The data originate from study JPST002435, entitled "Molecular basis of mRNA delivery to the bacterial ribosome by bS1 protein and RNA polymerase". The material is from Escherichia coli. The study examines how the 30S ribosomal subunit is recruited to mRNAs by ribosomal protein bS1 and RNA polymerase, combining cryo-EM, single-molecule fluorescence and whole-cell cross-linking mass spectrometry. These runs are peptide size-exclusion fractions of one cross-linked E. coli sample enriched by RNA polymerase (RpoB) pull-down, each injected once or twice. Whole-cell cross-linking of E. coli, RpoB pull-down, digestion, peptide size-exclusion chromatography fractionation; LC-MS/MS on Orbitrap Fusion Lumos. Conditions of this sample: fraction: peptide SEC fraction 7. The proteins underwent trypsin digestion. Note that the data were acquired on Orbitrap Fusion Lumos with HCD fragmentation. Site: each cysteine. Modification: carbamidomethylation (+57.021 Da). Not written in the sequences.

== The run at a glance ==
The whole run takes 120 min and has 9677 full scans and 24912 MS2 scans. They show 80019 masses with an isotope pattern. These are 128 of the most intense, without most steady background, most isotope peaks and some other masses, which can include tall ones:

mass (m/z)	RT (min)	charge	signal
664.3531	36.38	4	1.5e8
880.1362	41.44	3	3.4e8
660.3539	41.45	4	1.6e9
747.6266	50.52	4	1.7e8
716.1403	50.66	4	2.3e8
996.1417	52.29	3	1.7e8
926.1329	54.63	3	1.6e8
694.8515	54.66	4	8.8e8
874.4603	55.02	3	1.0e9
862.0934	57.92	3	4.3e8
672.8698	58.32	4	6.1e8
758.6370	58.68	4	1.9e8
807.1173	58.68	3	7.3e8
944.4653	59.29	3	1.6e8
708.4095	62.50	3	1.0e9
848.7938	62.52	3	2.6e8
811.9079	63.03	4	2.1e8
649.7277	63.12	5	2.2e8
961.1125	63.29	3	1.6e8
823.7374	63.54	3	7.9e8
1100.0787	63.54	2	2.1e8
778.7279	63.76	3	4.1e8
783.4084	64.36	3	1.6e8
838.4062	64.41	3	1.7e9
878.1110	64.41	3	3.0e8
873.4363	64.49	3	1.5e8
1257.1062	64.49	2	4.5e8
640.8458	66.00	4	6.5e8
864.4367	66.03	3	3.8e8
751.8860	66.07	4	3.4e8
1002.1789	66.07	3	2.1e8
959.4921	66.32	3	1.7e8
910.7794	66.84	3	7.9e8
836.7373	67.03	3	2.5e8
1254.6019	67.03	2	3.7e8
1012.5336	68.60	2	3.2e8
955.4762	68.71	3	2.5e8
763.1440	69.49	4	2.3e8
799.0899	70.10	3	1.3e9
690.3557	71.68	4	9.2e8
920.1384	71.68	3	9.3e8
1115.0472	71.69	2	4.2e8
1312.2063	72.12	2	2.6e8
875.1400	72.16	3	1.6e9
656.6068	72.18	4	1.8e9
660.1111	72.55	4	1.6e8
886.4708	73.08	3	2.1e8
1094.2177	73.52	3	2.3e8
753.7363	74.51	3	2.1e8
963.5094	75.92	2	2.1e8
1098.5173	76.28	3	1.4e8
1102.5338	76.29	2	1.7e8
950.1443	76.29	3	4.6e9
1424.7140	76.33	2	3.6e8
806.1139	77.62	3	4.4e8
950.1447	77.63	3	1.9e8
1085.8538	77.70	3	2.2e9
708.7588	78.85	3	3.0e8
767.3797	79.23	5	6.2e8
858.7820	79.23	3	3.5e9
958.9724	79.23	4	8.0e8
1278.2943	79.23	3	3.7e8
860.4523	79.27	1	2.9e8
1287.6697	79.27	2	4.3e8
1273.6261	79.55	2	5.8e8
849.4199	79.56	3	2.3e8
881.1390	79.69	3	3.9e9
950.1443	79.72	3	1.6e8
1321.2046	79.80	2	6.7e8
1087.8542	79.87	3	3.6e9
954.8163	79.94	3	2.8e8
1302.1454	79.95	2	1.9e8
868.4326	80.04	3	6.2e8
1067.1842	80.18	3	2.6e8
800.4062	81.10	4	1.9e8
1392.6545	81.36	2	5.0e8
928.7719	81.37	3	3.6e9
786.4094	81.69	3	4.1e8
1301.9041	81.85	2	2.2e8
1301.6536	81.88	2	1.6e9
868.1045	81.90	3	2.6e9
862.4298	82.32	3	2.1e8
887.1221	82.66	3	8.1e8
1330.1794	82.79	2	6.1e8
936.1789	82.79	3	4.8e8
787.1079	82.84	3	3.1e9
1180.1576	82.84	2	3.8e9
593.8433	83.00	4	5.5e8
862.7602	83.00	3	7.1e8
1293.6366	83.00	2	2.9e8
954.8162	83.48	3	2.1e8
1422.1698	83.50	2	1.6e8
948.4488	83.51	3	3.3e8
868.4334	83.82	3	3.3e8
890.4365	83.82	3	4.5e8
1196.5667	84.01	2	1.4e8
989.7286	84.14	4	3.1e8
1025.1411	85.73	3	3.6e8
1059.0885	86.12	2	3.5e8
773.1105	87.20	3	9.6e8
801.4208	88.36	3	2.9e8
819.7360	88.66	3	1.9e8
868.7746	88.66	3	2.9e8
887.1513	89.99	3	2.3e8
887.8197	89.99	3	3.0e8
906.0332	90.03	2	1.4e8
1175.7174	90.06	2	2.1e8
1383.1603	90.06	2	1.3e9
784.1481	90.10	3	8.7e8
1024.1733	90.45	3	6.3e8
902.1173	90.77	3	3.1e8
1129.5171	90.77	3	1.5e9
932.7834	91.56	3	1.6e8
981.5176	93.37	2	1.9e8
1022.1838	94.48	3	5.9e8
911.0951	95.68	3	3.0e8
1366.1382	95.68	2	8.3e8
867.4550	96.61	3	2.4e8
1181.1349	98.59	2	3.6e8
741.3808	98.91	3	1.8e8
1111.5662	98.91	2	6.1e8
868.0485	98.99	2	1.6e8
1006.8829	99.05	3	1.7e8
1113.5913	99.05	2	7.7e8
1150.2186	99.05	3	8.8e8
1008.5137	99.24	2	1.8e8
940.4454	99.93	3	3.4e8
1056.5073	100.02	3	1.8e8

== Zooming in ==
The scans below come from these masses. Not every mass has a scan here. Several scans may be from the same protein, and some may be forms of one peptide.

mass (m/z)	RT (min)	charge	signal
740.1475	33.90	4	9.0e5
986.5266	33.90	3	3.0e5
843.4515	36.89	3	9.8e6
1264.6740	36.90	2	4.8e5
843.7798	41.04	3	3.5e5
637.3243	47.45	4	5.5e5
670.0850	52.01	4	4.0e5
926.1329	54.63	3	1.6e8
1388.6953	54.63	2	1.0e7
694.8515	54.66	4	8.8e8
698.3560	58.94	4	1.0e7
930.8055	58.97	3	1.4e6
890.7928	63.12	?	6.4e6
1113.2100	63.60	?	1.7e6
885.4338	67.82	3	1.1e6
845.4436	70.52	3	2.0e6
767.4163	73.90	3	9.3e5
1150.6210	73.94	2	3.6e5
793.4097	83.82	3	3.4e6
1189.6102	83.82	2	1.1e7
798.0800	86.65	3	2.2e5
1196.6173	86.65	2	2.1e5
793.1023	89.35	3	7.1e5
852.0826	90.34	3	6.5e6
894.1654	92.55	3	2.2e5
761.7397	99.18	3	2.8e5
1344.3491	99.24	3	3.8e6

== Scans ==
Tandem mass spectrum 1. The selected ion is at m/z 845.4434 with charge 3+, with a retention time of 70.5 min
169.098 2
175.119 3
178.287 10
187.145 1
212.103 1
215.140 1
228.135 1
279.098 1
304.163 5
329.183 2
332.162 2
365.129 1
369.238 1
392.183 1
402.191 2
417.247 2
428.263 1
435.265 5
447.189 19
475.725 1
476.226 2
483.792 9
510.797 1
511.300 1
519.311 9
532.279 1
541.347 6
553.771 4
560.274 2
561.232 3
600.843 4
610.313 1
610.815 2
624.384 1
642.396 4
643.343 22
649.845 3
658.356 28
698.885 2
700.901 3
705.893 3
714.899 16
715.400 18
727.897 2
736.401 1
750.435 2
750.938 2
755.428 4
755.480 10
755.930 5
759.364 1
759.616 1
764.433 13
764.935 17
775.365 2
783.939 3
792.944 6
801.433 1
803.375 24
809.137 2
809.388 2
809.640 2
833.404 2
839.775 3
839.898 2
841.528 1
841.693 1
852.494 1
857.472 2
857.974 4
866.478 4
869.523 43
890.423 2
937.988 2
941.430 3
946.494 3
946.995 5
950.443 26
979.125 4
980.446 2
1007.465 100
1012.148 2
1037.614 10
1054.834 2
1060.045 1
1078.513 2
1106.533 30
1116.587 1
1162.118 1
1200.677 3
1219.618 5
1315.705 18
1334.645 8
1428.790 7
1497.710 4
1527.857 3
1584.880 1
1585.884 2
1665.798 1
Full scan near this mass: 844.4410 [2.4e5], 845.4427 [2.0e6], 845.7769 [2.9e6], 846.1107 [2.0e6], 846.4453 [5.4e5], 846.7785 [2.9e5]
What each peak is:
y1 +R: 175.119
y2 +E: 304.163
y3 +I: 417.247
y5 +PE: 643.343
y6 +C: 803.375
y6²⁺: 402.191
y7 +F: 950.443
y7²⁺: 475.725
y8 +G: 1007.465
y9 +V: 1106.533
y9²⁺: 553.771
y10 +L: 1219.618
y10²⁺: 610.313
y11 +D: 1334.645
y12 +Y: 1497.710
y14 +PA: 1665.798
y14²⁺: 833.404
y15²⁺ +N: 890.423
b4: 428.263
b5 +I: 541.347
b6 +T: 642.396
b7 +L: 755.480
b8 +N: 869.523
b8²⁺: 435.265
b9²⁺ +P: 483.792
b10 +A: 1037.614
b10²⁺: 519.311
b11 +Y: 1200.677
b11²⁺: 600.843
b12 +D: 1315.705
b12²⁺: 658.356
b13 +L: 1428.790
b13²⁺: 714.899
b14 +V: 1527.857
b14²⁺: 764.433
b15 +G: 1584.880
b15²⁺: 792.944
b16²⁺ +F: 866.478
b17²⁺ +C: 946.494
b6-H2O: 624.384
b7-H2O²⁺: 369.238
b8-NH3: 852.494
b10-NH3²⁺: 510.797
b12-NH3²⁺: 649.845
b13-H2O²⁺: 705.893
b14-H2O²⁺: 755.428
b15-H2O²⁺: 783.939
b16-H2O²⁺: 857.472
b17-NH3²⁺: 937.988
a8: 841.528
prec-NH3³⁺: 839.775
int PA: 169.098
int TI-CO: 187.145
int NP: 212.103
int TI: 215.140
int LN: 228.135
int YD: 279.098
int TLN: 329.183
int PAY: 332.162
int GFC: 365.129
int YDL: 392.183
int PAYD: 447.189
int PAYDL: 560.274
b10-NH3²⁺ iso1: 511.300
y10²⁺ iso1: 610.815
b13²⁺ iso1: 715.400
b14-H2O²⁺ iso1: 755.930
b14²⁺ iso1: 764.935
b16-H2O²⁺ iso1: 857.974
b17²⁺ iso1: 946.995
b15 iso1: 1585.884
Peptide: RVATITLNPAYDLVGFCPEIER
Match confidence: confident

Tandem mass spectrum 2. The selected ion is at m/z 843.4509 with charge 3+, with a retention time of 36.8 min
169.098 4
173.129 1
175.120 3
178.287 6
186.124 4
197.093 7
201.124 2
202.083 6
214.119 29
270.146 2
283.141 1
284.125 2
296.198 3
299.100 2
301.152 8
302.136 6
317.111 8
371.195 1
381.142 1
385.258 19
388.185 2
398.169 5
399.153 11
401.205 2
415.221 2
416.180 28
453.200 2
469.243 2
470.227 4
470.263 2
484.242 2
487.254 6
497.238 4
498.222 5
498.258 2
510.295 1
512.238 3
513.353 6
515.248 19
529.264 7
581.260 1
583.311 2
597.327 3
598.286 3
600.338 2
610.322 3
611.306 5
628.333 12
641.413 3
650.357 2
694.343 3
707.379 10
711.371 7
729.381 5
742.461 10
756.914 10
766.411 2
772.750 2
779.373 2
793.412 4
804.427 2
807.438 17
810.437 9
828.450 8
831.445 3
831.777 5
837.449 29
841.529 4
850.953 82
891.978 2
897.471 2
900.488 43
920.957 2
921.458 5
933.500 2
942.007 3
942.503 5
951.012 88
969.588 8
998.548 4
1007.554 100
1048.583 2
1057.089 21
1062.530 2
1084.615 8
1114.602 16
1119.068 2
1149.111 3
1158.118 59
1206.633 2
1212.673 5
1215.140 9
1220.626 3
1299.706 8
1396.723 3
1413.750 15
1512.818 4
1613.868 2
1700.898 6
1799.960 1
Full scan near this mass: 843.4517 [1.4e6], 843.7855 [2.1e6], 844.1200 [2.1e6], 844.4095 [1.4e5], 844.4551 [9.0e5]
What each peak is:
y1 +R: 175.120
y3 +PL: 385.258
y4 +K: 513.353
y5 +Q: 641.413
y6 +T: 742.461
y7 +V: 841.529
y8 +Q: 969.588
y9 +D: 1084.615
y10 +Q: 1212.673
y11 +S: 1299.706
y11²⁺: 650.357
y12 +N: 1413.750
y12²⁺: 707.379
y13 +V: 1512.818
y13²⁺: 756.914
y14 +T: 1613.868
y14²⁺: 807.438
y15 +S: 1700.898
y15²⁺: 850.953
y16 +V: 1799.960
y16²⁺: 900.488
y17²⁺ +T: 951.012
y18²⁺ +L: 1007.554
y19²⁺ +V: 1057.089
y20²⁺ +D: 1114.602
y21²⁺ +S: 1158.118
y22²⁺ +N: 1215.140
b2 +VN: 214.119
b3 +S: 301.152
b4 +D: 416.180
b5 +V: 515.248
b6 +L: 628.333
b7 +T: 729.381
b8 +V: 828.450
y12-NH3: 1396.723
y16-NH3²⁺: 891.978
y17-H2O²⁺: 942.007
y17-NH3²⁺: 942.503
y18-H2O²⁺: 998.548
y19-NH3²⁺: 1048.583
y21-H2O²⁺: 1149.111
y22-NH3²⁺: 1206.633
b2-NH3: 197.093
b3-H2O: 283.141
b3-NH3: 284.125
b4-H2O: 398.169
b4-NH3: 399.153
b5-H2O: 497.238
b5-NH3: 498.222
b6-H2O: 610.322
b6-NH3: 611.306
b7-H2O: 711.371
b8-H2O: 810.437
b9-H2O: 897.471
a2: 186.124
a4: 388.185
a5: 487.254
a6: 600.338
prec-H2O³⁺: 837.449
int TV-CO: 173.129
int TV: 201.124
int NS: 202.083
int NSD-H2O: 299.100
int SDV: 302.136
int NSD: 317.111
int SDVL: 415.221
Peptide: VNSDVLTVSTVNSQDQVTQKPLR
Match confidence: confident

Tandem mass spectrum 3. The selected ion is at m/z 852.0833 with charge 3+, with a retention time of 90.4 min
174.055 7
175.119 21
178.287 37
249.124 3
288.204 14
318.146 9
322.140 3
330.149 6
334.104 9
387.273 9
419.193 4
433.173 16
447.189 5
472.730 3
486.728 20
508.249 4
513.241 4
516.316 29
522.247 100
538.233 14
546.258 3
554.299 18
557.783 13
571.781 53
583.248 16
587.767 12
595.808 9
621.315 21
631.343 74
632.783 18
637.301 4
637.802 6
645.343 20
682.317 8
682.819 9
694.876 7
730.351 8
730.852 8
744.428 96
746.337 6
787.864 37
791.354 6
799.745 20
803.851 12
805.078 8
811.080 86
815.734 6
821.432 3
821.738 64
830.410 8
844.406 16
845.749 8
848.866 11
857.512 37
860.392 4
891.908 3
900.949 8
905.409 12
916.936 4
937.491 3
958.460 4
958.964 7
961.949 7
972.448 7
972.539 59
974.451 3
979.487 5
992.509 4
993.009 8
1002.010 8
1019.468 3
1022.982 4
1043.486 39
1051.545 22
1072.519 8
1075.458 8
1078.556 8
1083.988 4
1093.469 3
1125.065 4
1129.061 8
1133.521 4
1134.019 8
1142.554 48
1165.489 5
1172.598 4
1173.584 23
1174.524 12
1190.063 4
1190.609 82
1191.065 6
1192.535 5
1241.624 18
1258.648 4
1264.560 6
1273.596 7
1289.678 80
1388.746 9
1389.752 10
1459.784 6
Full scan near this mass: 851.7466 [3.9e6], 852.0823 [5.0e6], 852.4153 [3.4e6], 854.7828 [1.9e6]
What each peak is: none
Peptide: no confident match

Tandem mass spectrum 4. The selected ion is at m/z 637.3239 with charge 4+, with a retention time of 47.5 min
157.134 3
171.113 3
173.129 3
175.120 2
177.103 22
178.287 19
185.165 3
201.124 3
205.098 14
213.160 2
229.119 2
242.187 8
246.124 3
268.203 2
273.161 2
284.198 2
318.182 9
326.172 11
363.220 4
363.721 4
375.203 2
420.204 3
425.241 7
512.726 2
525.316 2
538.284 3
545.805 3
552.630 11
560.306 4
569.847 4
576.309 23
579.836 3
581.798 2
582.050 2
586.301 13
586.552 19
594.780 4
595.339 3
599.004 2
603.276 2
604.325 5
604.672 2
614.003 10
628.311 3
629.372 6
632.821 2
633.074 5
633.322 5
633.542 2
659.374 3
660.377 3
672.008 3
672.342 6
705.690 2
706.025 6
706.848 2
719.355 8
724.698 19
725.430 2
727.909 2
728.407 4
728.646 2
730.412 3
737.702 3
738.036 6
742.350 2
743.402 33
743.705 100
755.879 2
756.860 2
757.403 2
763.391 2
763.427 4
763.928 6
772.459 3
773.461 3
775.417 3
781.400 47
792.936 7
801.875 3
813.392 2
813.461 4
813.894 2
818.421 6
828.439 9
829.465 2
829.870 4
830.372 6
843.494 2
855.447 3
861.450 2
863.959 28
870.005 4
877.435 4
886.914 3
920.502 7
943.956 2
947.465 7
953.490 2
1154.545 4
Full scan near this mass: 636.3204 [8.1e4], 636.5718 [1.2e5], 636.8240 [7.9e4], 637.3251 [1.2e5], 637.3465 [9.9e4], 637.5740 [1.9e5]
What each peak is:
y1 +R: 175.120
y3 +MN: 420.204
y5 +AI: 604.325
y6 +D: 719.355
y7 +V: 818.421
y8 +E: 947.465
y9²⁺ +K: 538.284
y19³⁺: 705.690
y20³⁺ +G: 724.698
y21³⁺ +G: 743.705
y22³⁺ +I: 781.400
y22⁴⁺: 586.301
b2 +GF: 205.098
b3 +I: 318.182
b4 +G: 375.203
b20³⁺: 672.008
a2: 177.103
prec-H2O⁴⁺: 632.821
prec-NH3⁴⁺: 633.074
int IG: 171.113
int IS-CO: 173.129
int IS: 201.124
int EV: 229.119
y22⁴⁺ iso1: 586.552
prec-NH3⁴⁺ iso1: 633.322
b20³⁺ iso1: 672.342
Peptide: GFIGGTSDRPAPISDKEVDAIMNR
Match confidence: confident

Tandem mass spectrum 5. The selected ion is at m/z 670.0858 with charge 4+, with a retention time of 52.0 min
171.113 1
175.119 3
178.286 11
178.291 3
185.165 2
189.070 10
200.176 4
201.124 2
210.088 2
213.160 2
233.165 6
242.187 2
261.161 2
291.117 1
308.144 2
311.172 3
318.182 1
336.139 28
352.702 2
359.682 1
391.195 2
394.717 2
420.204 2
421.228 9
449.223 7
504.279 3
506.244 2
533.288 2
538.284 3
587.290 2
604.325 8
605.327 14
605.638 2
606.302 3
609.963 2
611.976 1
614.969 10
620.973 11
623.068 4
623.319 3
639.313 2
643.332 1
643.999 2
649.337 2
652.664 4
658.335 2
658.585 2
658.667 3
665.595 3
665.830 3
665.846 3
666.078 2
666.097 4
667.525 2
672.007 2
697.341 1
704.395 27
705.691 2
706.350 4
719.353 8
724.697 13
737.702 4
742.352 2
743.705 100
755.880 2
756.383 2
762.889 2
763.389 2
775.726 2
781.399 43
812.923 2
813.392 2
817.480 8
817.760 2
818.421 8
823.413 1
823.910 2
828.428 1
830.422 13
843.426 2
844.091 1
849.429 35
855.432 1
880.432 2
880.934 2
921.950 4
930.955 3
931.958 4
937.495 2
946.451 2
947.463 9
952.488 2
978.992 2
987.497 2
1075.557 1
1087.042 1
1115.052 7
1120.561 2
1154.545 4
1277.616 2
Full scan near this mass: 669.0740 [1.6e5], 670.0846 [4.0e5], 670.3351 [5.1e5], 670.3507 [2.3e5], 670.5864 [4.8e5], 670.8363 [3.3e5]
Compared with scan 4, this peptide measures about 131.05 Da heavier. Shared peaks include scan 4's y6, y7, y8, y9²⁺, y19³⁺, y20³⁺, y21³⁺ and y22³⁺. Shifted by that mass: scan 4's b2 to 336.139 (b3 here), b3 to 449.223 (b4 here), b4 to 506.244 (b5 here).
What each peak is:
y1 +R: 175.119
y3 +MN: 420.204
y4 +I: 533.288
y5 +A: 604.325
y6 +D: 719.353
y7 +V: 818.421
y8 +E: 947.463
y9 +K: 1075.557
y9²⁺: 538.284
y11 +SD: 1277.616
y11²⁺: 639.313
y15²⁺: 828.428
y18³⁺ +SDR: 672.007
y19³⁺ +T: 705.691
y20³⁺ +G: 724.697
y21²⁺ +G: 1115.052
y21³⁺: 743.705
y22³⁺ +I: 781.399
y23³⁺ +F: 830.422
y23⁴⁺: 623.068
y24³⁺ +G: 849.429
b2 +MG: 189.070
b3 +F: 336.139
b4 +I: 449.223
b5 +G: 506.244
b22-H2O²⁺: 1120.561
a3: 308.144
a4: 421.228
prec-NH3⁴⁺: 665.830
int IG: 171.113
int IS: 201.124
int FI-CO: 233.165
int FI: 261.161
int GFI: 318.182
y23⁴⁺ iso1: 623.319
prec-NH3⁴⁺ iso1: 666.078
Peptide: MGFIGGTSDRPAPISDKEVDAIMNR
Match confidence: confident

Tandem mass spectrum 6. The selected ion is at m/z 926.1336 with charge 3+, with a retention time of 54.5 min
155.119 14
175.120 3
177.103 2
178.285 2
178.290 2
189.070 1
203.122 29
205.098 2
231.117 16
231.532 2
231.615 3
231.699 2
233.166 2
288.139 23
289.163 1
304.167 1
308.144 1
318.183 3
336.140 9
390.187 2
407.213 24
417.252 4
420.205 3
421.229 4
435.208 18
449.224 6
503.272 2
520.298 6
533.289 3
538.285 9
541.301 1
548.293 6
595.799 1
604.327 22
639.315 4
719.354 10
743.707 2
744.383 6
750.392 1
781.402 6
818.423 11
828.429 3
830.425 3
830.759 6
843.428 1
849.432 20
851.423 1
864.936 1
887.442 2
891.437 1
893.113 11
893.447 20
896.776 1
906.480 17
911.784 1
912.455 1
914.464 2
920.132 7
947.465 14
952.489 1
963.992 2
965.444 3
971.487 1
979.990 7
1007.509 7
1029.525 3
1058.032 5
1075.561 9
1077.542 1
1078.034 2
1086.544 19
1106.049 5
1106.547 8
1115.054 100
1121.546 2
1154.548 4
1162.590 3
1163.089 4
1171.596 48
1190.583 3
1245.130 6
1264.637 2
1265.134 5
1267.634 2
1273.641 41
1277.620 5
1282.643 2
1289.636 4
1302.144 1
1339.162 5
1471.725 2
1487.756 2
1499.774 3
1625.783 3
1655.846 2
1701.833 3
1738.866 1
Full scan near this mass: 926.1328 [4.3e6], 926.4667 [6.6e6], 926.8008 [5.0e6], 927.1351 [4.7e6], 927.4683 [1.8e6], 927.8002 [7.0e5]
Compared with scan 5, this peptide measures about 99.06 Da heavier. Shared peaks include that scan's y9, y9²⁺, y11, y11²⁺, y15²⁺, y21²⁺, y23³⁺ and y24³⁺. Shifted by that mass: that scan's b2 to 288.139 (b3 here), b3 to 435.208 (b4 here), b4 to 548.293 (b5 here).
What each peak is:
y1 +R: 175.120
y2 +N: 289.163
y3 +M: 420.205
y4 +I: 533.289
y5 +A: 604.327
y6 +D: 719.354
y7 +V: 818.423
y8 +E: 947.465
y9 +K: 1075.561
y9²⁺: 538.285
y10 +D: 1190.583
y10²⁺: 595.799
y11 +S: 1277.620
y11²⁺: 639.315
y13 +PI: 1487.756
y13²⁺: 744.383
y15 +PA: 1655.846
y15²⁺: 828.429
y16²⁺ +R: 906.480
y17²⁺ +D: 963.992
y18²⁺ +S: 1007.509
y19²⁺ +T: 1058.032
y20²⁺ +G: 1086.544
y21²⁺ +G: 1115.054
y22²⁺ +I: 1171.596
y23²⁺ +F: 1245.130
y23³⁺: 830.425
y24²⁺ +G: 1273.641
y24³⁺: 849.432
y25²⁺ +M: 1339.162
y25³⁺: 893.113
b2 +VM: 231.117
b3 +G: 288.139
b4 +F: 435.208
b5 +I: 548.293
b10: 965.444
b11 +R: 1121.546
b13 +PA: 1289.636
b15 +PI: 1499.774
b15²⁺: 750.392
b17 +SD: 1701.833
b17²⁺: 851.423
b19²⁺ +KE: 979.990
b20²⁺ +V: 1029.525
y20-H2O²⁺: 1077.542
y21-H2O²⁺: 1106.049
y21-NH3²⁺: 1106.547
y22-H2O²⁺: 1162.590
y22-NH3²⁺: 1163.089
y24-H2O²⁺: 1264.637
y24-NH3²⁺: 1265.134
b21-H2O²⁺: 1078.034
a2: 203.122
a4: 407.213
a5: 520.298
prec-H2O³⁺: 920.132
int GF-CO: 177.103
int MG: 189.070
int GF: 205.098
int GFI: 318.183
int MGF: 336.140
int MGFI: 449.224
int PISDK: 541.301
y23³⁺ iso1: 830.759
y25³⁺ iso1: 893.447
Peptide: VMGFIGGTSDRPAPISDKEVDAIMNR
Match confidence: confident

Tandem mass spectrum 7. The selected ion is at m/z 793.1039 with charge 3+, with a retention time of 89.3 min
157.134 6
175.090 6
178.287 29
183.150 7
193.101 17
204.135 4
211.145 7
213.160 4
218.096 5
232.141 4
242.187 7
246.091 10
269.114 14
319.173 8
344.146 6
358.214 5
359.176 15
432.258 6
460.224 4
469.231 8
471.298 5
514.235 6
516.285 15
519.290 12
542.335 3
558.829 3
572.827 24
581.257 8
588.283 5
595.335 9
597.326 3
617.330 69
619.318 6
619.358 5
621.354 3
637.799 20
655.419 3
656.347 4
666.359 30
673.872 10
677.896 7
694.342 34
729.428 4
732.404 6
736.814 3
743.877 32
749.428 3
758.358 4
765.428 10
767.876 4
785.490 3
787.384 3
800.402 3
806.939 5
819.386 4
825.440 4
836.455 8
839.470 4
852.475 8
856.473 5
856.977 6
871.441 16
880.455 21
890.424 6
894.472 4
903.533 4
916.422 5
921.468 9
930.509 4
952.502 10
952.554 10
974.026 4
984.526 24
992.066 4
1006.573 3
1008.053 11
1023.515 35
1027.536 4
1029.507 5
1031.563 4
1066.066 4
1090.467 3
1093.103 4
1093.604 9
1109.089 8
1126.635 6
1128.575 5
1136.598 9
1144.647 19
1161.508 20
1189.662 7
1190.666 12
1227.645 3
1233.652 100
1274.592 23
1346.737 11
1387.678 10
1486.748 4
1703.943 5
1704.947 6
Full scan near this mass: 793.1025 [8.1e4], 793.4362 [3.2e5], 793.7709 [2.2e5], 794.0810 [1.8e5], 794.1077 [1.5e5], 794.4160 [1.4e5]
What each peak is: none
Peptide: unidentified

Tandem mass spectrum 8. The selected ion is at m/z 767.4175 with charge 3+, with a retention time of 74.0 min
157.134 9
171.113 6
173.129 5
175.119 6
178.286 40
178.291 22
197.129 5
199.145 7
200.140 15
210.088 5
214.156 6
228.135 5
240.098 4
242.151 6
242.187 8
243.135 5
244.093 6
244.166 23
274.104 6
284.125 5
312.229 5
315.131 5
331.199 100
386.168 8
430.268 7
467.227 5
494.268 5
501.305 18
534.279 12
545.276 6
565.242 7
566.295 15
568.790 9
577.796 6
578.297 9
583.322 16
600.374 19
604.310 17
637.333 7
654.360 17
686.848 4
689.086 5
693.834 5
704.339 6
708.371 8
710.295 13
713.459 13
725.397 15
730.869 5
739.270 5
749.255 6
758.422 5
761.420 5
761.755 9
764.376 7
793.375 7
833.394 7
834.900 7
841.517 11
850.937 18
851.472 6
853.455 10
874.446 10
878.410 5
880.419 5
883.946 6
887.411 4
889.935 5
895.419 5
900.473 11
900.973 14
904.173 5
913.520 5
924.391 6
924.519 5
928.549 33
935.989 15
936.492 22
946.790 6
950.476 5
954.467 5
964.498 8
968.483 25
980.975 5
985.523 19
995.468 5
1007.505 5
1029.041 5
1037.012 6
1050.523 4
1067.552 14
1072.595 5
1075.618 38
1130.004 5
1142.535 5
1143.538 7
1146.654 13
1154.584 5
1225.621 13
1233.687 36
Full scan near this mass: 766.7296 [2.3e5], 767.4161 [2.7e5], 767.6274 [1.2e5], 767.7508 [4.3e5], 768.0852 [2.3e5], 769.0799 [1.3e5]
What each peak is:
y2 +PK: 244.166
y3 +S: 331.199
y4 +V: 430.268
y5 +A: 501.305
y6 +V: 600.374
y7 +I: 713.459
y8 +Q: 841.517
y9 +S: 928.549
y10 +F: 1075.618
y11 +A: 1146.654
y12 +S: 1233.687
b2 +QL: 242.151
b5 +QNV: 583.322
b6 +A: 654.360
b7 +A: 725.397
b8 +Q: 853.455
b9 +D: 968.483
b10 +V: 1067.552
b11 +S: 1154.584
b12 +A: 1225.621
b4-NH3: 467.227
b5-NH3: 566.295
b6-NH3: 637.333
b7-NH3: 708.371
b9-H2O: 950.476
b10-NH3: 1050.523
a2: 214.156
prec-H2O³⁺: 761.420
int VA: 171.113
int QD: 244.093
int AQD: 315.131
int AAQD: 386.168
prec-H2O³⁺ iso1: 761.755
Peptide: QLQNVAAQDVSAFSQIVAVSPK
Match confidence: confident

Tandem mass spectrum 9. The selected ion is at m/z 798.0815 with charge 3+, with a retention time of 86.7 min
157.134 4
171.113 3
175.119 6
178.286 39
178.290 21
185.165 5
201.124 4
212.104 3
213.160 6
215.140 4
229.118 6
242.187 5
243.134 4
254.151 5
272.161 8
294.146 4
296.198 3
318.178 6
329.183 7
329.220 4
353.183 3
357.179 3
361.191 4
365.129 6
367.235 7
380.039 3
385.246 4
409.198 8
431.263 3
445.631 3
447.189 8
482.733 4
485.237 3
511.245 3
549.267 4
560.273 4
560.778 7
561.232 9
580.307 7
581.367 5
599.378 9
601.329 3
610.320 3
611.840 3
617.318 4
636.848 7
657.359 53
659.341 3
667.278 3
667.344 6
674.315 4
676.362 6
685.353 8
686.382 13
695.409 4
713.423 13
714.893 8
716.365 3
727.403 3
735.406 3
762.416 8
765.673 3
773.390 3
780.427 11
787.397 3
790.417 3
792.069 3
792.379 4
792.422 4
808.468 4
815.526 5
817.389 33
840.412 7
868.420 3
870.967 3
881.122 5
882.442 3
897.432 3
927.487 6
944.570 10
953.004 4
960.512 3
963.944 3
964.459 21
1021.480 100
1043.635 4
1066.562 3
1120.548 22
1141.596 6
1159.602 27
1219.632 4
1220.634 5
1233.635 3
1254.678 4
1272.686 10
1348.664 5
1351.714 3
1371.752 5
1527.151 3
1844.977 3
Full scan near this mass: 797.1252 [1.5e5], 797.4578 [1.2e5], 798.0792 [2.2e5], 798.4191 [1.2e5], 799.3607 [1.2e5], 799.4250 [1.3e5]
Compared with scan 1, this peptide measures about 142.09 Da lighter. Recurring here: scan 1's y1. Moved by the same mass, divided by the ion's charge: scan 1's y9 to 964.459 (y7 here), y9²⁺ to 482.733 (y7²⁺ here).
What each peak is:
y1 +R: 175.119
y2 +E[Methyl]: 318.178
y3 +I: 431.263
y5 +PE: 657.359
y5²⁺: 329.183
y6 +C: 817.389
y6²⁺: 409.198
y7 +F: 964.459
y7²⁺: 482.733
y8 +G: 1021.480
y8²⁺: 511.245
y9 +V: 1120.548
y9²⁺: 560.778
y10 +L: 1233.635
y10²⁺: 617.318
y11 +D: 1348.664
y14²⁺ +PAY: 840.412
y15²⁺ +N: 897.432
b2 +VA: 171.113
b3 +T: 272.161
b4 +I: 385.246
b6 +TL: 599.378
b7 +N: 713.423
b11: 1159.602
b12 +L: 1272.686
b13 +V: 1371.752
b3-H2O: 254.151
b4-H2O: 367.235
b6-H2O: 581.367
b7-H2O: 695.409
b11-H2O: 1141.596
b12-H2O: 1254.678
int LV-CO: 185.165
int DL-CO: 201.124
int NP: 212.104
int LV: 213.160
int TI: 215.140
int DL: 229.118
int EI: 243.134
int GFC: 365.129
int PAYD: 447.189
int PAYDL: 560.273
int PAYDLV: 659.341
Peptide: VATITLNPAYDLVGFCPEIE[Methyl]R
Match confidence: fairly confident

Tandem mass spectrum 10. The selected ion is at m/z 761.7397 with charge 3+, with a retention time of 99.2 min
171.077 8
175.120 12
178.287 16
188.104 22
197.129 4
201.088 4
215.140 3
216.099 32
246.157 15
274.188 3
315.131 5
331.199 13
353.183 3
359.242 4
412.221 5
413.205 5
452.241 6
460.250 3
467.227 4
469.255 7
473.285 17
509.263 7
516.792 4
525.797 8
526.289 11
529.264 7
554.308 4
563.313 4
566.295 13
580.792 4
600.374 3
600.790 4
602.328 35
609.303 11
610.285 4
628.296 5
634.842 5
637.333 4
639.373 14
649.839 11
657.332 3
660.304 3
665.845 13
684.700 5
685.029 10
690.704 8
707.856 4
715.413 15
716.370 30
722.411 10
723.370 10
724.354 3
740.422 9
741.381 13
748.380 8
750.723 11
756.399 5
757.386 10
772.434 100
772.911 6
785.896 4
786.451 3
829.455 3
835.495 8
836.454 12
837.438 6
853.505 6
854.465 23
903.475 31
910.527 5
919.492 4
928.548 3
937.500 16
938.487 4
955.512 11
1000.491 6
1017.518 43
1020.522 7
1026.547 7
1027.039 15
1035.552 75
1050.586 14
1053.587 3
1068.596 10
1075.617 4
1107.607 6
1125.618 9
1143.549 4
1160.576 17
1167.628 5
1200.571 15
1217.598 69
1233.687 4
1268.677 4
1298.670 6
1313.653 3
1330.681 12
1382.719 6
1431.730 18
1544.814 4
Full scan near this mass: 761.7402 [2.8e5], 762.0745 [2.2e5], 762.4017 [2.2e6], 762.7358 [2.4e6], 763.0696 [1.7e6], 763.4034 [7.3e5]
Against scan 8, the neutral mass is about 17.03 Da lighter. Recurring here: that scan's y3, y6, y9, y10 and y12. Moved by the same mass: that scan's b5 to 566.295, b6 to 637.333.
What each peak is:
y3 +SPK: 331.199
y6 +VAV: 600.374
y9 +SQI: 928.548
y10 +F: 1075.617
y12 +SA: 1233.687
b3 +[Gln->pyro-Glu]-QLQ: 353.183
b4 +N: 467.227
b5 +V: 566.295
b6 +A: 637.333
a2: 197.129
Peptide: [Gln->pyro-Glu]-QLQNVAAQDVSAFSQIVAVSPK
Match confidence: fairly confident

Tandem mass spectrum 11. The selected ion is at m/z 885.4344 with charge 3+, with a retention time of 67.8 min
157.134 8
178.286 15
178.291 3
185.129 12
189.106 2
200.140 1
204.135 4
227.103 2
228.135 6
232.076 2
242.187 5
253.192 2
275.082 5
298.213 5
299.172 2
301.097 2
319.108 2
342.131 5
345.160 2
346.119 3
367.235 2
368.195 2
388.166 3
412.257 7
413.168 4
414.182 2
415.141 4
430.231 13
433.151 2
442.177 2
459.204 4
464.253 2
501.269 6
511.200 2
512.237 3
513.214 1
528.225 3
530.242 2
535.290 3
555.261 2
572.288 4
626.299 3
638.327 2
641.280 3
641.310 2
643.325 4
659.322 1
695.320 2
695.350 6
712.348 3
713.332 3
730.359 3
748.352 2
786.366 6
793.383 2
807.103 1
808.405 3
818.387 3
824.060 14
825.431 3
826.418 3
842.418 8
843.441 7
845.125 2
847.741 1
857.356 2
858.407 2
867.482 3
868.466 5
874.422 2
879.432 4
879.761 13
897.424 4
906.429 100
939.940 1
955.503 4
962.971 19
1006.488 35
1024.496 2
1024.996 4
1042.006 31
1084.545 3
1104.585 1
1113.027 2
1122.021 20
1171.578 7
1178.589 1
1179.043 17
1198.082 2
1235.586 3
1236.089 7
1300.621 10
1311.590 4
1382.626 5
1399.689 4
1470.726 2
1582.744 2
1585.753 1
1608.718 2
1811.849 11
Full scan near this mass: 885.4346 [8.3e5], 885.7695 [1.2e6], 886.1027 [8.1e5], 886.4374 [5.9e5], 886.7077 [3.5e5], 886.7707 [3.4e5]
What each peak is:
y2 +GK: 204.135
y4 +PE: 430.231
y5 +A: 501.269
y6 +H: 638.327
y7 +G: 695.350
y8 +F: 842.418
y9 +L: 955.503
y10 +E: 1084.545
y11 +S: 1171.578
y12 +E: 1300.621
y13 +V: 1399.689
y14 +A: 1470.726
y15 +D: 1585.753
y15²⁺: 793.383
y17 +PE: 1811.849
y17²⁺: 906.429
y18²⁺ +I: 962.971
y19²⁺ +S: 1006.488
y20²⁺ +A: 1042.006
y21²⁺ +C: 1122.021
y22²⁺ +N: 1179.043
y22³⁺: 786.366
y23²⁺ +L: 1235.586
y23³⁺: 824.060
y24³⁺ +A: 847.741
b2 +LA: 185.129
b3 +L: 298.213
b4 +N: 412.257
b5 +C: 572.288
b6 +A: 643.325
b7 +S: 730.359
b8 +I: 843.441
b21²⁺: 1113.027
y17-H2O²⁺: 897.424
b5-NH3: 555.261
b6-NH3: 626.299
b7-H2O: 712.348
b7-NH3: 713.332
b8-H2O: 825.431
b8-NH3: 826.418
a2: 157.134
prec-H2O³⁺: 879.432
prec-NH3³⁺: 879.761
int LN-CO: 200.140
int PE: 227.103
int LN: 228.135
int CA: 232.076
int NC: 275.082
int ALN: 299.172
int CAS-H2O: 301.097
int CAS: 319.108
int PED: 342.131
int NCA: 346.119
int LNC: 388.166
int PEDA: 413.168
int NCAS: 433.151
int ALNC: 459.204
int PEDAV: 512.237
int PEDAVE: 641.280
y23²⁺ iso1: 1236.089
Peptide: LALNCASIPEDAVESELFGHAPEGK
Match confidence: confident

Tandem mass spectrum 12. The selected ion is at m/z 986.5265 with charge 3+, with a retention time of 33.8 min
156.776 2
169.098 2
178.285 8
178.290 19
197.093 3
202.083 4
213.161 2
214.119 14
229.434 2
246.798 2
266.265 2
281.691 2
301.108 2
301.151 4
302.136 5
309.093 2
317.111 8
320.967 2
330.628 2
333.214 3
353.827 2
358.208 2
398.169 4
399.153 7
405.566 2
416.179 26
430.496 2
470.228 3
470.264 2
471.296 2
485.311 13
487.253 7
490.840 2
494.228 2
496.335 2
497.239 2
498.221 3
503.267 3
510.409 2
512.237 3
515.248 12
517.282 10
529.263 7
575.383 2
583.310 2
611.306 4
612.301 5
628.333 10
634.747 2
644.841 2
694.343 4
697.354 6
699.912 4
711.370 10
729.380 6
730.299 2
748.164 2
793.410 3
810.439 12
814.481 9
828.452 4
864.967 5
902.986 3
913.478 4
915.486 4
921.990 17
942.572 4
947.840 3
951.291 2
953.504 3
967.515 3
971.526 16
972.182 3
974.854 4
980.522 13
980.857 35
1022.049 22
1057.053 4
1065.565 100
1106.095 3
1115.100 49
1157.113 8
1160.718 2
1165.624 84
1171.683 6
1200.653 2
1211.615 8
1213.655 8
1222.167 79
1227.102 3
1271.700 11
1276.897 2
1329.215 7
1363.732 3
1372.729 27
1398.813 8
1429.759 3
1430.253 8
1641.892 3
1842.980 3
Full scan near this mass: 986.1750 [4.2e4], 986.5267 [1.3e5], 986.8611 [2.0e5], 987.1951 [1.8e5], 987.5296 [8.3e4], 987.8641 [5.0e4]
Compared with scan 2, this peptide measures about 429.23 Da heavier. Shared peaks include scan 2's b2, b3, b4, b5, b6, b7 and b8. Shifted by that mass: scan 2's y3 to 814.481 (y7 here), y4 to 942.572 (y8 here), y6 to 1171.683 (y10 here), y8 to 1398.813 (y12 here), y10 to 1641.892 (y14 here).
What each peak is:
y3 +SVK: 333.214
y7: 814.481
y8 +K: 942.572
y10 +TQ: 1171.683
y12 +QV: 1398.813
y12²⁺: 699.912
y14 +QD: 1641.892
y15²⁺ +S: 864.967
y16 +N: 1842.980
y16²⁺: 921.990
y17²⁺ +V: 971.526
y18²⁺ +T: 1022.049
y19²⁺ +S: 1065.565
y20²⁺ +V: 1115.100
y21²⁺ +T: 1165.624
y22²⁺ +L: 1222.167
y23²⁺ +V: 1271.700
y24²⁺ +D: 1329.215
y25²⁺ +S: 1372.729
y26²⁺ +N: 1429.759
y26³⁺: 953.504
b2 +VN: 214.119
b3 +S: 301.151
b4 +D: 416.179
b5 +V: 515.248
b6 +L: 628.333
b7 +T: 729.380
b8 +V: 828.452
b9 +S: 915.486
y16-NH3²⁺: 913.478
y19-NH3²⁺: 1057.053
y20-H2O²⁺: 1106.095
y21-NH3²⁺: 1157.113
y22-NH3²⁺: 1213.655
y25-H2O²⁺: 1363.732
b2-NH3: 197.093
b4-H2O: 398.169
b4-NH3: 399.153
b5-H2O: 497.239
b5-NH3: 498.221
b6-NH3: 611.306
b7-H2O: 711.370
b8-H2O: 810.439
a5: 487.253
prec-H2O³⁺: 980.522
prec-NH3³⁺: 980.857
int NS: 202.083
int VL: 213.161
int SDV: 302.136
int NSD: 317.111
int TQK: 358.208
y26²⁺ iso1: 1430.253
Peptide: VNSDVLTVSTVNSQDQVTQKPLRDSVK
Match confidence: confident

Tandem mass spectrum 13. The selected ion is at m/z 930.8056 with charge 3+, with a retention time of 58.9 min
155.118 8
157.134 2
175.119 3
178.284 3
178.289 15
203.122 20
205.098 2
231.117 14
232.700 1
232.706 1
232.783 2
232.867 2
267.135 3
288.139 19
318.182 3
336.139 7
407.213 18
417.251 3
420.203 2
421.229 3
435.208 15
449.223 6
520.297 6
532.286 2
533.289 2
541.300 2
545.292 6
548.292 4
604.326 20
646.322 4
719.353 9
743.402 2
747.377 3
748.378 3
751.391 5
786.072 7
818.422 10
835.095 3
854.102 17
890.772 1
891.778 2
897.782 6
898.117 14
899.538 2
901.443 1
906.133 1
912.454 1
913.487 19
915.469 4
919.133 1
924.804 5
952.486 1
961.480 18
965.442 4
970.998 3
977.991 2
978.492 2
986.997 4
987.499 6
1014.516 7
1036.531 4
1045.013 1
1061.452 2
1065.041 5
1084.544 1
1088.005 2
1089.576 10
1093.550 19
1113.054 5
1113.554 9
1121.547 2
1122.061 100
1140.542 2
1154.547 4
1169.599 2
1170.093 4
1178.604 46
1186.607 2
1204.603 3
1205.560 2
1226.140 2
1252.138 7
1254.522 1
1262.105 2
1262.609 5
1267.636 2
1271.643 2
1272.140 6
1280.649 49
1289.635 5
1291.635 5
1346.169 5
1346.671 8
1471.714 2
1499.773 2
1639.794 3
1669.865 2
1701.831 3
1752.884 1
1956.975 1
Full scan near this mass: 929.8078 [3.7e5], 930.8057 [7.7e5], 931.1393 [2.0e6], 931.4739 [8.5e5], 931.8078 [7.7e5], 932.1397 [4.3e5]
Against scan 6, the neutral mass is about 14.02 Da heavier. Shared peaks include that scan's b15, b17, y1, y3, y4, y5, y6 and y7. Moved by the same mass, divided by the ion's charge: that scan's b19²⁺ to 986.997, b20²⁺ to 1036.531, y8 to 961.480, y9 to 1089.576, y9²⁺ to 545.292.
What each peak is:
y1 +R: 175.119
y3 +MN: 420.203
y4 +I: 533.289
y5 +A: 604.326
y6 +D: 719.353
y7 +V: 818.422
y8 +E[Methyl]: 961.480
y9 +K: 1089.576
y9²⁺: 545.292
y10 +D: 1204.603
y11 +S: 1291.635
y11²⁺: 646.322
y13²⁺ +PI: 751.391
y15 +PA: 1669.865
y16²⁺ +R: 913.487
y17²⁺ +D: 970.998
y18²⁺ +S: 1014.516
y19²⁺ +T: 1065.041
y20²⁺ +G: 1093.550
y21²⁺ +G: 1122.061
y22²⁺ +I: 1178.604
y23²⁺ +F: 1252.138
y23³⁺: 835.095
y24²⁺ +G: 1280.649
y24³⁺: 854.102
y25²⁺ +M: 1346.169
y25³⁺: 897.782
b2 +VM: 231.117
b3 +G: 288.139
b4 +F: 435.208
b5 +I: 548.292
b10: 965.442
b11 +R: 1121.547
b13 +PA: 1289.635
b15 +PI: 1499.773
b17 +SD: 1701.831
b18²⁺ +K: 915.469
b19²⁺ +E[Methyl]: 986.997
b20²⁺ +V: 1036.531
y20-H2O²⁺: 1084.544
y21-H2O²⁺: 1113.054
y21-NH3²⁺: 1113.554
y22-H2O²⁺: 1169.599
y22-NH3²⁺: 1170.093
y24-NH3²⁺: 1272.140
b19-H2O²⁺: 977.991
b19-NH3²⁺: 978.492
a2: 203.122
a4: 407.213
a5: 520.297
prec-H2O³⁺: 924.804
int GF: 205.098
int GFI: 318.182
int MGF: 336.139
int MGFI: 449.223
int PISDK: 541.300
y25³⁺ iso1: 898.117
b19²⁺ iso1: 987.499
y25²⁺ iso1: 1346.671
Peptide: VMGFIGGTSDRPAPISDKE[Methyl]VDAIMNR
Match confidence: fairly confident

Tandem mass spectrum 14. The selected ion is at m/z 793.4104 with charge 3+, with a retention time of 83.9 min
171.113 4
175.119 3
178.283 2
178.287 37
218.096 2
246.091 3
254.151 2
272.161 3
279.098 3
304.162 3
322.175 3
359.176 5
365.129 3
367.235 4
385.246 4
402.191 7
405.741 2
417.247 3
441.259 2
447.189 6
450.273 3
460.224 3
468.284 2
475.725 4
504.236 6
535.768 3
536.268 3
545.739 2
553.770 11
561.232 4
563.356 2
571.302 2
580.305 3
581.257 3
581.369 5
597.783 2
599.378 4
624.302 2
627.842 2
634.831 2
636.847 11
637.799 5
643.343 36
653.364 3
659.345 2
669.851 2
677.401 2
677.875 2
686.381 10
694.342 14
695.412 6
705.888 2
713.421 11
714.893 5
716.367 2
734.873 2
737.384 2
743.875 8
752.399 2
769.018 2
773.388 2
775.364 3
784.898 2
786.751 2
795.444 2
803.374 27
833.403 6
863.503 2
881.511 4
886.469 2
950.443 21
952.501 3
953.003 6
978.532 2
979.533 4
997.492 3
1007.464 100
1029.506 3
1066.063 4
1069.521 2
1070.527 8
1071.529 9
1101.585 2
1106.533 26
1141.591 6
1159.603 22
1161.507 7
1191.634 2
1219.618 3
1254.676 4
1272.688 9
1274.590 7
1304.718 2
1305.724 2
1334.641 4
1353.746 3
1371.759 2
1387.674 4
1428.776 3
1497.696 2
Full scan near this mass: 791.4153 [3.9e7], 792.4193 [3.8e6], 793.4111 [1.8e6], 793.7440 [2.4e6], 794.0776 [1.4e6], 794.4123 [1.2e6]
Compared with scan 9, the neutral mass is about 14.01 Da lighter. Shared peaks include that scan's b3, b4, b6, b7, b11, b12, b13 and y1. Shifted by that mass, divided by the ion's charge: scan 9's y2 to 304.162, y3 to 417.247, y5 to 643.343, y5²⁺ to 322.175, y6 to 803.374.
What each peak is:
y1 +R: 175.119
y2 +E: 304.162
y3 +I: 417.247
y5 +PE: 643.343
y5²⁺: 322.175
y6 +C: 803.374
y6²⁺: 402.191
y7 +F: 950.443
y7²⁺: 475.725
y8 +G: 1007.464
y8²⁺: 504.236
y9 +V: 1106.533
y9²⁺: 553.770
y10 +L: 1219.618
y11 +D: 1334.641
y12 +Y: 1497.696
y14²⁺ +PA: 833.403
y17²⁺ +TLN: 997.492
b2 +VA: 171.113
b3 +T: 272.161
b4 +I: 385.246
b6 +TL: 599.378
b7 +N: 713.421
b9 +PA: 881.511
b11 +YD: 1159.603
b12 +L: 1272.688
b13 +V: 1371.759
b14 +G: 1428.776
b3-H2O: 254.151
b4-H2O: 367.235
b5-H2O: 468.284
b6-H2O: 581.369
b7-H2O: 695.412
b9-H2O: 863.503
b11-H2O: 1141.591
b12-H2O: 1254.676
b13-H2O: 1353.746
int YD: 279.098
int GFC: 365.129
int PAYD: 447.189
int PAYDLV: 659.345
Peptide: VATITLNPAYDLVGFCPEIER
Match confidence: confident

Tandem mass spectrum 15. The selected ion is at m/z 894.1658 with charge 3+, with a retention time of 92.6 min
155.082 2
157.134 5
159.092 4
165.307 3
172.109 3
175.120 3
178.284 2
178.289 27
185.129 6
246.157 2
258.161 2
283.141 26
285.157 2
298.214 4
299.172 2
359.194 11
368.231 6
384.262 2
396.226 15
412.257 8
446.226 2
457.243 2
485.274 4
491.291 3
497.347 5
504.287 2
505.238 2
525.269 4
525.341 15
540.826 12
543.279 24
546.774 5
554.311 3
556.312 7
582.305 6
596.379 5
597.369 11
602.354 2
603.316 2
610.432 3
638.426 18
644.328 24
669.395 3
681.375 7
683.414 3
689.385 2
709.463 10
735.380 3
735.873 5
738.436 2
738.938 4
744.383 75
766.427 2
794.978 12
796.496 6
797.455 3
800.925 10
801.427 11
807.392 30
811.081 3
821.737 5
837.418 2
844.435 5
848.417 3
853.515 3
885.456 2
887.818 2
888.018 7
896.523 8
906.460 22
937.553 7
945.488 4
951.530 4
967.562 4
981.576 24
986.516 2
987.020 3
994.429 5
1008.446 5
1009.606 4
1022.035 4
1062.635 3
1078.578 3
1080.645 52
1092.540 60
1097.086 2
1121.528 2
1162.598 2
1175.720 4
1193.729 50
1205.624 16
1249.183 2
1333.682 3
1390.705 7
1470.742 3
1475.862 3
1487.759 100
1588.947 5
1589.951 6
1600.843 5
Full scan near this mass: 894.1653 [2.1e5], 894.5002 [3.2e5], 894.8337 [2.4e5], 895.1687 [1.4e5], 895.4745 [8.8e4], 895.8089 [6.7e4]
What each peak is:
y3 +PDK: 359.194
y4 +S: 446.226
y5 +P: 543.279
y6 +T: 644.328
y7 +Y: 807.392
y8 +V: 906.460
y9 +W: 1092.540
y9²⁺: 546.774
y10 +I: 1205.624
y10²⁺: 603.316
y11 +Q: 1333.682
y12 +G: 1390.705
y13 +P: 1487.759
y13²⁺: 744.383
y14 +L: 1600.843
y14²⁺: 800.925
y18²⁺: 986.516
y19²⁺ +A: 1022.035
y20²⁺ +I: 1078.578
b2 +AI: 185.129
b3 +L: 298.214
b5 +GG: 412.257
b6 +L: 525.341
b7 +I: 638.426
b8 +A: 709.463
b9 +S: 796.496
b10 +G: 853.515
b11 +Q: 981.576
b12 +V: 1080.645
b13 +L: 1193.729
b16 +PGQ: 1475.862
b17 +I: 1588.947
y5-H2O: 525.269
y13-NH3: 1470.742
y13-H2O²⁺: 735.380
y13-NH3²⁺: 735.873
b12-H2O: 1062.635
b13-H2O: 1175.720
a2: 157.134
a5: 384.262
a6: 497.347
a7: 610.432
int PG: 155.082
int PGQ: 283.141
int GQV: 285.157
int GQI: 299.172
int LPGQ: 396.226
int PGQIW: 582.305
int PGQIWV: 681.375
immonium W: 159.092
y14²⁺ iso1: 801.427
y18²⁺ iso1: 987.020
b17 iso1: 1589.951
Peptide: AILGGLIASGQVLPGQIWVYTPSPDK
Match confidence: confident

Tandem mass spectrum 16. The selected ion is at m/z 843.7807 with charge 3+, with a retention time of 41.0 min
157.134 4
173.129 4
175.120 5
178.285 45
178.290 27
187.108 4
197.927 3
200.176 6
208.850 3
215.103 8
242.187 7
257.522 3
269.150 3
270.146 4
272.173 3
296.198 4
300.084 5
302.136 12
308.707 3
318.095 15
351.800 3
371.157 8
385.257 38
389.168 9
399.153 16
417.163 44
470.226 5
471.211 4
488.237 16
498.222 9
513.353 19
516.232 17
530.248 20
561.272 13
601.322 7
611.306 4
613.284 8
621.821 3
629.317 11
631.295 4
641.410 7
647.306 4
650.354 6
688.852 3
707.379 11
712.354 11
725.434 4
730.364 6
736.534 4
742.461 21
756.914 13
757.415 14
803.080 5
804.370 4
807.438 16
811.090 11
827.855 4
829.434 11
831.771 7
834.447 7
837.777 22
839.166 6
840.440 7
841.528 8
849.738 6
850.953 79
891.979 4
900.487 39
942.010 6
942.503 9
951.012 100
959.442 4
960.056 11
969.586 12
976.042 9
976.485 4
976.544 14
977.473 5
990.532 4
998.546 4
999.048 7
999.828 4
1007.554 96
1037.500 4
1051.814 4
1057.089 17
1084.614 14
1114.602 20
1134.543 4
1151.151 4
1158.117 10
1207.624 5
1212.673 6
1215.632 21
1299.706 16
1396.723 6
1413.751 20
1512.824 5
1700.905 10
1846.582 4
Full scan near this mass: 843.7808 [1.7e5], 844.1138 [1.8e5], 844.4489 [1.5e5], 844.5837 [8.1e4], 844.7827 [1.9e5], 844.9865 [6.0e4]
Relative to scan 2, the neutral mass is about 0.99 Da heavier. Recurring here: scan 2's y15, y15²⁺, y16²⁺, y17²⁺, y18²⁺, y19²⁺, y20²⁺ and y21²⁺. Moved by the same mass: scan 2's b2 to 215.103, b3 to 302.136, b4 to 417.163, b5 to 516.232, b6 to 629.317.
What each peak is:
y1 +R: 175.120
y3 +PL: 385.257
y4 +K: 513.353
y5 +Q: 641.410
y6 +T: 742.461
y7 +V: 841.528
y8 +Q: 969.586
y9 +D: 1084.614
y10 +Q: 1212.673
y11 +S: 1299.706
y11²⁺: 650.354
y12 +N: 1413.751
y12²⁺: 707.379
y13 +V: 1512.824
y13²⁺: 756.914
y14²⁺ +T: 807.438
y15 +S: 1700.905
y15²⁺: 850.953
y16²⁺ +V: 900.487
y17²⁺ +T: 951.012
y18²⁺ +L: 1007.554
y19²⁺ +V: 1057.089
y20²⁺ +D: 1114.602
y21²⁺ +S: 1158.117
y22²⁺ +N[Deamidated]: 1215.632
b2 +VN[Deamidated]: 215.103
b3 +S: 302.136
b4 +D: 417.163
b5 +V: 516.232
b6 +L: 629.317
b7 +T: 730.364
b8 +V: 829.434
y6-NH3: 725.434
y12-NH3: 1396.723
y16-NH3²⁺: 891.979
y17-H2O²⁺: 942.010
y17-NH3²⁺: 942.503
y18-H2O²⁺: 998.546
y18-NH3²⁺: 999.048
b4-H2O: 399.153
b5-H2O: 498.222
b6-H2O: 611.306
b7-H2O: 712.354
a2: 187.108
a4: 389.168
a5: 488.237
a6: 601.322
prec-H2O³⁺: 837.777
int N[Deamidated]SD-H2O: 300.084
int N[Deamidated]SD: 318.095
y13²⁺ iso1: 757.415
Peptide: VN[Deamidated]SDVLTVSTVNSQDQVTQKPLR
Match confidence: confident

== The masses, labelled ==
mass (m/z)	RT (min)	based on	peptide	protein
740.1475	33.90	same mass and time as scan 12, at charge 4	VNSDVLTVSTVNSQDQVTQKPLRDSVK	fis
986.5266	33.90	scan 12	VNSDVLTVSTVNSQDQVTQKPLRDSVK	fis
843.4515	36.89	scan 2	VNSDVLTVSTVNSQDQVTQKPLR	fis
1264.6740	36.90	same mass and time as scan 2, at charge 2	VNSDVLTVSTVNSQDQVTQKPLR	fis
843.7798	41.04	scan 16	VN[Deamidated]SDVLTVSTVNSQDQVTQKPLR	fis
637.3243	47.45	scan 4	GFIGGTSDRPAPISDKEVDAIMNR	nusG
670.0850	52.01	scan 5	MGFIGGTSDRPAPISDKEVDAIMNR	nusG
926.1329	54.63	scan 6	VMGFIGGTSDRPAPISDKEVDAIMNR	nusG
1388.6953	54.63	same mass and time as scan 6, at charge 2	VMGFIGGTSDRPAPISDKEVDAIMNR	nusG
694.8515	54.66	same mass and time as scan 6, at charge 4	VMGFIGGTSDRPAPISDKEVDAIMNR	nusG
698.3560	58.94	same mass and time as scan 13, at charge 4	VMGFIGGTSDRPAPISDKE[Methyl]VDAIMNR	nusG
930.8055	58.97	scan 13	VMGFIGGTSDRPAPISDKE[Methyl]VDAIMNR	nusG
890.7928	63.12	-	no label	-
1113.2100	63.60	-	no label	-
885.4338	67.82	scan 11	LALNCASIPEDAVESELFGHAPEGK	tyrR
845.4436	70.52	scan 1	RVATITLNPAYDLVGFCPEIER	fruK
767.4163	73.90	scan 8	QLQNVAAQDVSAFSQIVAVSPK	tyrR
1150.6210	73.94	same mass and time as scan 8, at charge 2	QLQNVAAQDVSAFSQIVAVSPK	tyrR
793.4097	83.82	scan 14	VATITLNPAYDLVGFCPEIER	fruK
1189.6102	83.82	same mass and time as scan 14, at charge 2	VATITLNPAYDLVGFCPEIER	fruK
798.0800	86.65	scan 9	VATITLNPAYDLVGFCPEIE[Methyl]R	fruK
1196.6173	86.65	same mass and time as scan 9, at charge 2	VATITLNPAYDLVGFCPEIE[Methyl]R	fruK
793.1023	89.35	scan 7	no label	-
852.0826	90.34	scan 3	no label	-
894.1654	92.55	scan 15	AILGGLIASGQVLPGQIWVYTPSPDK	proC
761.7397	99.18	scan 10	[Gln->pyro-Glu]-QLQNVAAQDVSAFSQIVAVSPK	tyrR
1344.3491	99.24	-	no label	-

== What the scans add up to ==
- Scans 1, 9 and 14: 2 peptides of 1-phosphofructokinase (fruK, P0AEX1). These scans cover residues 4-25 of its 312 residues.
- Scans 2, 12 and 16: 2 peptides of DNA-binding protein Fis (fis, P0A6R5). These scans cover residues 6-32 of its 98 residues.
- Scans 4, 5, 6 and 13: 3 peptides of Transcription termination/antitermination protein NusG (nusG, P0AFG1). These scans cover residues 89-114 of its 181 residues.
- Scans 8, 10 and 11: 2 peptides of HTH-type transcriptional regulatory protein TyrR (tyrR, P07604). These scans cover residues 191-212 and 259-283 of its 513 residues.